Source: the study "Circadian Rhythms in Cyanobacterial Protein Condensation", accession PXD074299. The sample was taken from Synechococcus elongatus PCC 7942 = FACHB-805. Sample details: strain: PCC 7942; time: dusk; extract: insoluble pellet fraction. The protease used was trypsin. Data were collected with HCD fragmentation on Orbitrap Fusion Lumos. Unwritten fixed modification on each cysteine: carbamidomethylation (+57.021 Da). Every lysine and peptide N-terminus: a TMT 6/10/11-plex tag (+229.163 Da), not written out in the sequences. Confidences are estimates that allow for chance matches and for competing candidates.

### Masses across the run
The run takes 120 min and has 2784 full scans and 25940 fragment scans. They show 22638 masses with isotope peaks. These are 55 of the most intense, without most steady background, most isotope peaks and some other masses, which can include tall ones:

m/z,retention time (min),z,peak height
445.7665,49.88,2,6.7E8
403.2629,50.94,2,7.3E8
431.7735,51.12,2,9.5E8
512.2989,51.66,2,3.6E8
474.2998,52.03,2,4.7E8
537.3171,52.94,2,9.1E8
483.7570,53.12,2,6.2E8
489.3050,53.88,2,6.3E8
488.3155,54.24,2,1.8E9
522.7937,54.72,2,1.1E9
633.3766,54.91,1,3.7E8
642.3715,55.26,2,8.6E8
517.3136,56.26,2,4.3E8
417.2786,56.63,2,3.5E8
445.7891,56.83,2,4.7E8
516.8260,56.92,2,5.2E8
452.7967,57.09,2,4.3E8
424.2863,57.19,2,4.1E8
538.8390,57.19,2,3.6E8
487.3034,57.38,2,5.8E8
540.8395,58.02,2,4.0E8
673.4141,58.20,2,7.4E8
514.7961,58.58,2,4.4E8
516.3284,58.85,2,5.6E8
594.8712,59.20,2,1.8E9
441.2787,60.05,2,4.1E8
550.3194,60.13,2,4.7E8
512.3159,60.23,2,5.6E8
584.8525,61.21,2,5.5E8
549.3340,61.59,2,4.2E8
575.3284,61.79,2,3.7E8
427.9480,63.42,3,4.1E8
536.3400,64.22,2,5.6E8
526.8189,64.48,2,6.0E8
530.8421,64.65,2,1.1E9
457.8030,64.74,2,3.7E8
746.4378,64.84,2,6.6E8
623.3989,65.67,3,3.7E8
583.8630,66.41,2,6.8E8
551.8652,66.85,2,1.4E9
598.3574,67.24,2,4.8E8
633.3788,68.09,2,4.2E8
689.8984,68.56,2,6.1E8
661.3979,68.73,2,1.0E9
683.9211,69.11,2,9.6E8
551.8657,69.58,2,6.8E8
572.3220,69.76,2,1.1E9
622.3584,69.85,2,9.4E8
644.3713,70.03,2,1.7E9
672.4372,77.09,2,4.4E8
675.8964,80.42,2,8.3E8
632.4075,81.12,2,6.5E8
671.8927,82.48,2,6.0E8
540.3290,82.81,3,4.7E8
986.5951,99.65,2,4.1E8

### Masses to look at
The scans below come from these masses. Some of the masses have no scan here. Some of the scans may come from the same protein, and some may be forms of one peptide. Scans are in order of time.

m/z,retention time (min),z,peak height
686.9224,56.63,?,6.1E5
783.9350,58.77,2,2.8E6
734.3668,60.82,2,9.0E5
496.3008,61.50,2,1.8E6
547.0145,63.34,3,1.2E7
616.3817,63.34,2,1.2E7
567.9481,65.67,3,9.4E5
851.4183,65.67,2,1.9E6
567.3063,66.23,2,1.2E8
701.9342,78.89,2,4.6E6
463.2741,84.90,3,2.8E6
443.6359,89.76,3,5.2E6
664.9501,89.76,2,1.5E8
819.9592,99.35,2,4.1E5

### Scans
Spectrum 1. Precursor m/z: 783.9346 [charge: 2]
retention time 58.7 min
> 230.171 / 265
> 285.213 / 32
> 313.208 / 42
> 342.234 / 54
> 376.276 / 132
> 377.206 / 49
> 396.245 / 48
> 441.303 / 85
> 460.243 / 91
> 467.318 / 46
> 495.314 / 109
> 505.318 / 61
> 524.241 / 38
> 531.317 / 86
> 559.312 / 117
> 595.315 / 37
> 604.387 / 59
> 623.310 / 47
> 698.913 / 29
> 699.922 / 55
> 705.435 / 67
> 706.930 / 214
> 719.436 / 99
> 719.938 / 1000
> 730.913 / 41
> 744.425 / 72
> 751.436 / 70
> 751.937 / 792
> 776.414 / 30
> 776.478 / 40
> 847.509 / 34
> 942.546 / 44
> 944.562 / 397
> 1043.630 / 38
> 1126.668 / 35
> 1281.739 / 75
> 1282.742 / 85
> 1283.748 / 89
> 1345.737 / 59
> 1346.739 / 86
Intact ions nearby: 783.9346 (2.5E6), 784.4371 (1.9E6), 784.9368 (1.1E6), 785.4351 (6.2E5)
What each peak is: 751.937 (parent-CH4SO(2+)), 944.562 (y7), 230.171 (intact tag), 376.276 (y1), 559.312 (b3-CH4SO), 460.243 (b2-CH4SO), 705.435 (y4), 505.318 (y2), 604.387 (y3), 377.206 (b1), 623.310 (b3), 776.478 (y5), 524.241 (b2), 1043.630 (y8), 595.315 (a3), 1126.668 (y9-CH4SO), 847.509 (y6)
Proposed sequence: M(ox)M(ox)VPAATVEK (high)
Source protein: S-adenosylmethionine:tRNA ribosyltransferase-isomerase (queA, Q31KP1)

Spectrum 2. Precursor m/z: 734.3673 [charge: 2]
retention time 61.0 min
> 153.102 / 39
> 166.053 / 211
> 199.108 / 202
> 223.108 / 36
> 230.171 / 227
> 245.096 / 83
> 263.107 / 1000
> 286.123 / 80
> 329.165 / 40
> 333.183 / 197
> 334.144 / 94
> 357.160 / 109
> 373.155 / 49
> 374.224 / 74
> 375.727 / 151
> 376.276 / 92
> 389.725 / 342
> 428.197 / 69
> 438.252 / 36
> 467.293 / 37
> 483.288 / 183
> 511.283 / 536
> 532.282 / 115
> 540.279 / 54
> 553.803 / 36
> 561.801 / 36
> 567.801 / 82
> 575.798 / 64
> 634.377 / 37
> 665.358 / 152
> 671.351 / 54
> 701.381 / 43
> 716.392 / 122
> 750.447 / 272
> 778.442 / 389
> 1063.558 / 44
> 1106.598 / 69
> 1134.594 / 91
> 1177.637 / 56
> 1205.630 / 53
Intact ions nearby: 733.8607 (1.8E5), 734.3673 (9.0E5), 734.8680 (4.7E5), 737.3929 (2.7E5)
What each peak is: 263.107 (y2), 511.283 (b3), 778.442 (b6), 389.725 (b6(2+)), 750.447 (a6), 230.171 (intact tag), 166.053 (y1), 199.108 (y2-CH4SO), 483.288 (a3), 665.358 (b5), 532.282 (b9(2+)), 357.160 (int. PMGA), 334.144 (y3), 1134.594 (b10), 245.096 (y2-H2O), 567.801 (b10(2+)), 286.123 (int. PMG), 374.224 (b2), 1106.598 (a10), 428.197 (int. PMGAA), 1177.637 (a11), 1205.630 (b11), 1063.558 (b9), 438.252 (b7(2+))
Proposed sequence: SGHPGLPMGAAPM(ox) (fairly high)
Source protein: Transketolase (Synpcc7942_0538, Q31QU9)

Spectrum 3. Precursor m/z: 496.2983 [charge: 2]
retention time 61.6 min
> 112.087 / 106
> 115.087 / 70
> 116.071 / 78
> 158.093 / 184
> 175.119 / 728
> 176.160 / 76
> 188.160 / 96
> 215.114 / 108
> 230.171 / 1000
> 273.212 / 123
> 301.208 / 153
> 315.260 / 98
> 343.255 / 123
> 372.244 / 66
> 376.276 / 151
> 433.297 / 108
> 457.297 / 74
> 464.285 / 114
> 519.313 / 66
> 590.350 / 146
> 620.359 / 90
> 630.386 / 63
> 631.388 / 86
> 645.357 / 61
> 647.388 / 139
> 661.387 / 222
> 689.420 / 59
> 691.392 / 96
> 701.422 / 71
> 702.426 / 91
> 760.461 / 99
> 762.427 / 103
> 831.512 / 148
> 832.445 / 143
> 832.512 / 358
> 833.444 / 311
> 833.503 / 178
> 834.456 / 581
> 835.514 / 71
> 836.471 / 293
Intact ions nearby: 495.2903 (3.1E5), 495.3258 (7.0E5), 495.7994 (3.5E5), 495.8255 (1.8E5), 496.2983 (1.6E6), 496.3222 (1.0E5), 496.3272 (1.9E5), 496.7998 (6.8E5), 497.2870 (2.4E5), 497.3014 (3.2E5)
What each peak is: 230.171 (intact tag), 175.119 (y1), 661.387 (b5), 158.093 (y1-NH3), 301.208 (b1), 590.350 (b4), 273.212 (a1), 215.114 (y2-NH3), 112.087 (immonium R-NH3), 760.461 (b6), 691.392 (y7), 372.244 (b2), 519.313 (b3)
Proposed sequence: AAFAAVGR (high)
Source protein: Glycolate oxidase subunit GlcD (Synpcc7942_0276, Q31RL1)

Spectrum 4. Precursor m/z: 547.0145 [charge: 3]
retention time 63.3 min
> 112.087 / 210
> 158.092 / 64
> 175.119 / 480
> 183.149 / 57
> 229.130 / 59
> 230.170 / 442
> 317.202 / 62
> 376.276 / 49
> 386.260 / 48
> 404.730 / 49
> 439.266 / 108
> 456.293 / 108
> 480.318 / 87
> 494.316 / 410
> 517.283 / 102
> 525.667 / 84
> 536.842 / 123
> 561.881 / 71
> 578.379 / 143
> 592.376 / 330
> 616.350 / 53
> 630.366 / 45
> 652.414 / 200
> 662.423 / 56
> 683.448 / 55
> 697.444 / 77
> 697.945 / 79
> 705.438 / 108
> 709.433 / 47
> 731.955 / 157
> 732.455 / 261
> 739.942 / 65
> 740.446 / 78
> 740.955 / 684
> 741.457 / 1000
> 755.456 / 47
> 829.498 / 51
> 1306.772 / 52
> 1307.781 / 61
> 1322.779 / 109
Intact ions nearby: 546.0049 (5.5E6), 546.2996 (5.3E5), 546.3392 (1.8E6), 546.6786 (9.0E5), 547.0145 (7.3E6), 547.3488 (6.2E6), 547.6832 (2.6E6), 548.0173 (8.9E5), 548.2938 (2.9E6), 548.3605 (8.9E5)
What each peak is: 175.119 (y1), 230.170 (intact tag), 494.316 (b5(2+)), 592.376 (b7(2+)), 112.087 (immonium R-NH3), 652.414 (y6), 456.293 (y4), 439.266 (y4-NH3), 517.283 (b3), 697.945 (b9(2+) isotope), 697.444 (b9(2+)), 561.881 (y8(2+)), 158.092 (y1-NH3), 317.202 (b1), 229.130 (y2-NH3), 630.366 (b4)
Proposed sequence: SAELKPVPLAR (high)
Source protein: DUF2854 domain-containing protein (Synpcc7942_1497, Q31N42)

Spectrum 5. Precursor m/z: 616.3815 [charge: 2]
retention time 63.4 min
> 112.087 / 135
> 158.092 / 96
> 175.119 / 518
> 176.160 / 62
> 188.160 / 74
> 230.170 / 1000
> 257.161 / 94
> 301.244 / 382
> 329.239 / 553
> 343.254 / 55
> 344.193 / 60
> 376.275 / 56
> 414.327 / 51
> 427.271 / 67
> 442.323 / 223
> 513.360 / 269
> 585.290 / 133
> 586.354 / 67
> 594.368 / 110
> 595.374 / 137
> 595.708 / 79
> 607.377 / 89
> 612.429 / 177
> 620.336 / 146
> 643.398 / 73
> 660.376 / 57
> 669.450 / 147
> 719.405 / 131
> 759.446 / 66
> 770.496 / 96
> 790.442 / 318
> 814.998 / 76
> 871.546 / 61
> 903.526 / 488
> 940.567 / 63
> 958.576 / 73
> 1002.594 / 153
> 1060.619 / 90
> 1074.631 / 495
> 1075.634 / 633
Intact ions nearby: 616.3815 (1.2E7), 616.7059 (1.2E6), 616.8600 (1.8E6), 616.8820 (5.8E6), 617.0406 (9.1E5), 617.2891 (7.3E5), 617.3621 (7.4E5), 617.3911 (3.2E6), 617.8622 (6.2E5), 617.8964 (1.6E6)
What each peak is: 230.170 (intact tag), 329.239 (b1), 175.119 (y1), 903.526 (y9), 301.244 (a1), 790.442 (y8), 513.360 (b3), 442.323 (b2), 612.429 (b4), 669.450 (b5), 620.336 (y6), 112.087 (immonium R-NH3), 719.405 (y7), 770.496 (b6), 158.092 (y1-NH3), 257.161 (y2-NH3), 607.377 (parent-H2O(2+)), 958.576 (b8), 940.567 (b8-H2O), 871.546 (b7), 344.193 (y3-NH3), 414.327 (a2)
Proposed sequence: VIAVGTTSVR (high)
Source protein: S-adenosylmethionine:tRNA ribosyltransferase-isomerase (queA, Q31KP1)

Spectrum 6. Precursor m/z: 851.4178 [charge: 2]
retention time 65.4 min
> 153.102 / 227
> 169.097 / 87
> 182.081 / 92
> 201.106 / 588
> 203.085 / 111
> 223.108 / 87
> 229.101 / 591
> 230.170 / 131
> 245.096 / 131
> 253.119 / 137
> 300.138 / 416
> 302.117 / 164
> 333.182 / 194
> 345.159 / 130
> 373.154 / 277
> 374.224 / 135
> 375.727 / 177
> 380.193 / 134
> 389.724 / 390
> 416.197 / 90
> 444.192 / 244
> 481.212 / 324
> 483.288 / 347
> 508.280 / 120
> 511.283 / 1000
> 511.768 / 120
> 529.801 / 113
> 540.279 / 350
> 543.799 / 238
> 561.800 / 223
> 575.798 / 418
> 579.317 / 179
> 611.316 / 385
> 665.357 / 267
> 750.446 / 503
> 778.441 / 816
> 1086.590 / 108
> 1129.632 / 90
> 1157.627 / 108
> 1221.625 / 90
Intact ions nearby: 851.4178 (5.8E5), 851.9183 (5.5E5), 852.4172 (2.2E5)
Relative to scan 2, this peptide measures about 234.10 Da heavier. Recurring here: that scan's b2, b3, b5 and b6.
What each peak is: 511.283 (b3), 778.441 (b6), 229.101 (int. PM), 201.106 (int. PM-CO), 750.446 (a6), 575.798 (b10(2+)), 300.138 (int. APM), 611.316 (b11(2+)), 540.279 (b9(2+)), 483.288 (a3), 481.212 (y4), 373.154 (int. PM(ox)GA), 665.357 (b5), 444.192 (int. PM(ox)GAA), 302.117 (int. PM(ox)G), 253.119 (y2), 374.224 (b2), 245.096 (int. PM(ox)), 230.170 (intact tag), 511.768 (b8(2+)), 203.085 (int. MA), 1157.627 (b11-CH4SO), 1086.590 (b10-CH4SO), 182.081 (y1), 1221.625 (b11), 169.097 (int. AP)
Proposed sequence: SGHPGLPM(ox)GAAPMAY (fairly high); alternatively SGHPGLP(ox)MGAAPMAY (very low)
Source protein: Transketolase (Synpcc7942_0538, Q31QU9)

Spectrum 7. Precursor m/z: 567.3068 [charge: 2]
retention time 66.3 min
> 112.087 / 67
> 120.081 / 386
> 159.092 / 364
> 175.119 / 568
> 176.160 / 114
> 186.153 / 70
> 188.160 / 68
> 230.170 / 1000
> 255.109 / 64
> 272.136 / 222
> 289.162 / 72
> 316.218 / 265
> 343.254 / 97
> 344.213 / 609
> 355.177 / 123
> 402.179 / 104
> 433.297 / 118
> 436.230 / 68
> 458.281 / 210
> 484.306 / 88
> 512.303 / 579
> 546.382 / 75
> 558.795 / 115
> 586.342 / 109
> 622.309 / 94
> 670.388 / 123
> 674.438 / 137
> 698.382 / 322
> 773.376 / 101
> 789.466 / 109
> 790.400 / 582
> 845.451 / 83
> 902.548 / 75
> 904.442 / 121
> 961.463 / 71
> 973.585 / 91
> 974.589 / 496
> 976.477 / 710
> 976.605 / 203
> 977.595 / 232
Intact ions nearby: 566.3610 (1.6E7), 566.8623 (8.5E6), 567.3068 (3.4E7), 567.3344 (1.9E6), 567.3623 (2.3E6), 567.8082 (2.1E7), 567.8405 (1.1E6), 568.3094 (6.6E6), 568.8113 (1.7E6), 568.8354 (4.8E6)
What each peak is: 230.170 (intact tag), 344.213 (b1), 790.400 (y6), 512.303 (b3), 175.119 (y1), 120.081 (immonium F), 159.092 (immonium W), 698.382 (b4), 316.218 (a1), 272.136 (y2-NH3), 355.177 (int. PAW), 670.388 (a4), 558.795 (parent-NH3(2+)), 773.376 (y6-NH3), 622.309 (y4), 484.306 (a3), 845.451 (b5), 289.162 (y2), 436.230 (y3), 112.087 (immonium R-NH3)
Proposed sequence: NPAWFNR (high)
Source protein: Transketolase (Synpcc7942_0538, Q31QU9)

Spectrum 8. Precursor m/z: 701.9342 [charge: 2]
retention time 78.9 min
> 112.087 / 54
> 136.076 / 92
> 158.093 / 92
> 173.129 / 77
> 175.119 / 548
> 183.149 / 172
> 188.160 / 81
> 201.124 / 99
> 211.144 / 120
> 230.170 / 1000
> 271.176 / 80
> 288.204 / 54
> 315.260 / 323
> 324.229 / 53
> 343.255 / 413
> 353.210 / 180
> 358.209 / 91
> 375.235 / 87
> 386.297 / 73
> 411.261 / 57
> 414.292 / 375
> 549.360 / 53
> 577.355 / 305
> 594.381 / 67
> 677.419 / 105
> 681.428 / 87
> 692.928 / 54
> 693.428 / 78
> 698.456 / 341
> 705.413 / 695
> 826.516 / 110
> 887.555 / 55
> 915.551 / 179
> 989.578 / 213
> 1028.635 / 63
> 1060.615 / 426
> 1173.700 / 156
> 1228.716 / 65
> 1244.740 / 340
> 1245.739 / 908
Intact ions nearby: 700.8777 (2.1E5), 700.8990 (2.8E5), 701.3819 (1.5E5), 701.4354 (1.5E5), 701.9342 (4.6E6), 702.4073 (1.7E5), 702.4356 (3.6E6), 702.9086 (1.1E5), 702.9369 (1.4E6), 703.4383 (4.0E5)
What each peak is: 230.170 (intact tag), 705.413 (b4), 175.119 (y1), 1060.615 (y9), 343.255 (b1), 414.292 (b2), 698.456 (y6), 315.260 (a1), 577.355 (b3), 989.578 (y8), 915.551 (b6), 183.149 (int. PI-CO), 211.144 (int. PI), 826.516 (y7), 677.419 (a4), 201.124 (int. IS), 136.076 (immonium Y), 158.093 (y1-NH3), 358.209 (y3-NH3), 681.428 (y6-NH3), 375.235 (y3), 271.176 (y2-NH3), 693.428 (parent-NH3(2+)), 173.129 (int. IS-CO), 386.297 (a2), 1028.635 (b7), 411.261 (int. PIIS), 887.555 (a6), 288.204 (y2), 112.087 (immonium R-NH3), 692.928 (parent-H2O(2+)), 549.360 (a3), 324.229 (int. PII)
Proposed sequence: LAYQPIISLR (high)
Source protein: Diguanylate cyclase/phosphodiesterase (Synpcc7942_0816, Q31Q21)

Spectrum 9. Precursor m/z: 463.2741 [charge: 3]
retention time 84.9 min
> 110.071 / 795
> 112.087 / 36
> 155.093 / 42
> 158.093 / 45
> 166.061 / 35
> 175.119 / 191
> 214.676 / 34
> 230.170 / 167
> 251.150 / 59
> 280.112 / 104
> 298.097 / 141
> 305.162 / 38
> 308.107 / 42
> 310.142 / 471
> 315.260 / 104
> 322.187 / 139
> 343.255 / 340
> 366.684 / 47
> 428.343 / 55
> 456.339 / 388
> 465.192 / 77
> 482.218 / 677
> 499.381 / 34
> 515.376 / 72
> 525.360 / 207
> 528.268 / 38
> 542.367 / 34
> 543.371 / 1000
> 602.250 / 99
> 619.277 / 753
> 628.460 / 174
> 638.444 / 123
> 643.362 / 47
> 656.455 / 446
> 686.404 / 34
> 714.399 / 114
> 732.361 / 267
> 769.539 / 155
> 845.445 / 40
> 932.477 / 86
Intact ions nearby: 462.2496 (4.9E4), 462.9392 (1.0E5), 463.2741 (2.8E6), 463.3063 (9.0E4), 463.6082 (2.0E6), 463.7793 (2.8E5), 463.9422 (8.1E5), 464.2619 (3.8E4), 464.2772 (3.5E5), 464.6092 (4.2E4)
What each peak is: 543.371 (b3), 110.071 (immonium H), 619.277 (y4), 482.218 (y3), 310.142 (y4(2+)), 656.455 (b4), 456.339 (b2), 343.255 (b1), 732.361 (y5), 525.360 (b3-H2O), 175.119 (y1), 628.460 (a4), 230.170 (intact tag), 769.539 (b5), 298.097 (int. HC), 322.187 (y2), 638.444 (b4-H2O), 315.260 (a1), 280.112 (int. CF-CO), 602.250 (y4-NH3), 932.477 (y7), 465.192 (y3-NH3), 515.376 (a3), 251.150 (int. LH), 428.343 (a2), 366.684 (y5(2+)), 158.093 (y1-NH3), 308.107 (int. CF), 845.445 (y6), 305.162 (y2-NH3), 112.087 (immonium R-NH3)
Proposed sequence: LISLLHCFR (high)
Source protein: RfaE bifunctional protein, domain I (Synpcc7942_2339, Q31KQ0)

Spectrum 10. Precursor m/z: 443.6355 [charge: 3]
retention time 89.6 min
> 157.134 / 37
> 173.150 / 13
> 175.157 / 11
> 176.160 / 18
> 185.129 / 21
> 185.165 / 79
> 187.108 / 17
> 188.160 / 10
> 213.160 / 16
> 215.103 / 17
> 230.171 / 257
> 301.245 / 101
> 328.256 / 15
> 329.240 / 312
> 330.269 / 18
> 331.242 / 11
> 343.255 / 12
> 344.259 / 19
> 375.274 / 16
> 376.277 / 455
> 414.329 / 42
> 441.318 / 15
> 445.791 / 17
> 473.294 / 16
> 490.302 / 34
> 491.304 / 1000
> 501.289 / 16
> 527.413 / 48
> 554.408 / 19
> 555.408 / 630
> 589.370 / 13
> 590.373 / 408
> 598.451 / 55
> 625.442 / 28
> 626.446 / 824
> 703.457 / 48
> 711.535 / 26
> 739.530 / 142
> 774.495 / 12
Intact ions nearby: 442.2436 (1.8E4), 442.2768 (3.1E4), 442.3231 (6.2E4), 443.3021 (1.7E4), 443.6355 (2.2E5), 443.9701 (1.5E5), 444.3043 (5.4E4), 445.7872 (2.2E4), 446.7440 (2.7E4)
What each peak is: 491.304 (y2), 626.446 (b4), 555.408 (b3), 376.277 (y1), 590.373 (y3), 329.240 (b1), 230.171 (intact tag), 739.530 (b5), 301.245 (a1), 185.165 (int. LV-CO), 598.451 (a4), 527.413 (a3), 703.457 (y4), 414.329 (a2), 157.134 (int. LA-CO), 711.535 (a5), 185.129 (int. LA), 187.108 (int. VD-CO), 215.103 (int. VD), 473.294 (y2-H2O), 213.160 (int. LV), 774.495 (y5)
Proposed sequence: VLLALVDK (high)
Source protein: Adenylosuccinate lyase (Synpcc7942_0315, Q31RH2)

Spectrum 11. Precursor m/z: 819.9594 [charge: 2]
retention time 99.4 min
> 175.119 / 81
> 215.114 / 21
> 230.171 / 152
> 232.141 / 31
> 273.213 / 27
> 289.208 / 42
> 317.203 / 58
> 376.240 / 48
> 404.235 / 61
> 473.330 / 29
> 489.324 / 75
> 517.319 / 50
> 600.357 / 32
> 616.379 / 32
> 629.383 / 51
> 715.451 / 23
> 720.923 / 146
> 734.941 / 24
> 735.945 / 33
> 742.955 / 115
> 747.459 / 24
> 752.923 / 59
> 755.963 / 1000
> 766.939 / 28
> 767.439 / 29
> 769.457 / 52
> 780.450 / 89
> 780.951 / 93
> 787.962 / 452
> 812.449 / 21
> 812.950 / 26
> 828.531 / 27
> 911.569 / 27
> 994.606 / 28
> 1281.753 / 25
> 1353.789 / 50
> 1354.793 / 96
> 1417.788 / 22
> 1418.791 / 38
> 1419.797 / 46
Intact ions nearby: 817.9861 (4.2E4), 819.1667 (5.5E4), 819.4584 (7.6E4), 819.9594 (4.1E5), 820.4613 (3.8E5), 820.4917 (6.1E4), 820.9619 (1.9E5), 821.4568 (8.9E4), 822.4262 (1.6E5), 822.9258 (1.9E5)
What each peak is: 787.962 (parent-CH4SO(2+)), 230.171 (intact tag), 175.119 (y1), 489.324 (a3), 404.235 (b2), 317.203 (b1), 517.319 (b3), 376.240 (a2), 289.208 (a1), 600.357 (b4-CH4SO), 616.379 (y6), 232.141 (y2), 828.531 (y8), 911.569 (y9-CH4SO), 715.451 (y7), 215.114 (y2-NH3)
Proposed sequence: SSLM(ox)M(ox)LVSALIGR (high)
Source protein: S-adenosylmethionine:tRNA ribosyltransferase-isomerase (queA, Q31KP1)

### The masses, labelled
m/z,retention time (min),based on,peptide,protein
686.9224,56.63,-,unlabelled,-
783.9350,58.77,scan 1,M(ox)M(ox)VPAATVEK,queA
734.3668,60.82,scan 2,SGHPGLPMGAAPM(ox),Transketolase (Q31QU9)
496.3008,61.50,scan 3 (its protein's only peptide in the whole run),AAFAAVGR,Glycolate oxidase subunit GlcD (Q31RL1) (rests on one peptide)
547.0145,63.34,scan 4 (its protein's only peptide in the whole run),SAELKPVPLAR,DUF2854 domain-containing protein (Q31N42) (rests on one peptide)
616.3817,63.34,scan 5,VIAVGTTSVR,queA
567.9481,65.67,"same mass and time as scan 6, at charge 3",SGHPGLPM(ox)GAAPMAY (site uncertain),Transketolase (Q31QU9)
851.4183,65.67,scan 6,SGHPGLPM(ox)GAAPMAY (site uncertain),Transketolase (Q31QU9)
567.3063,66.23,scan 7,NPAWFNR,Transketolase (Q31QU9)
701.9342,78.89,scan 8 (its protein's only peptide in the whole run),LAYQPIISLR,Diguanylate cyclase/phosphodiesterase (Q31Q21) (rests on one peptide)
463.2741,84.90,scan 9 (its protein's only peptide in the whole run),LISLLHCFR,"RfaE bifunctional protein, domain I (Q31KQ0) (rests on one peptide)"
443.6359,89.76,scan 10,VLLALVDK,Adenylosuccinate lyase (Q31RH2)
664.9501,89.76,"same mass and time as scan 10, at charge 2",VLLALVDK,Adenylosuccinate lyase (Q31RH2)
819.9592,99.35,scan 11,SSLM(ox)M(ox)LVSALIGR,queA

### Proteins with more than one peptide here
- Scans 1, 5 and 11: 3 peptides of S-adenosylmethionine:tRNA ribosyltransferase-isomerase (queA, Q31KP1). These scans cover residues 242-251, 262-271 and 314-326 of its 359 residues.
- Scans 2, 6 and 7: 3 peptides of Transketolase (Synpcc7942_0538, Q31QU9). These scans cover residues 29-43 and 56-62 of its 668 residues.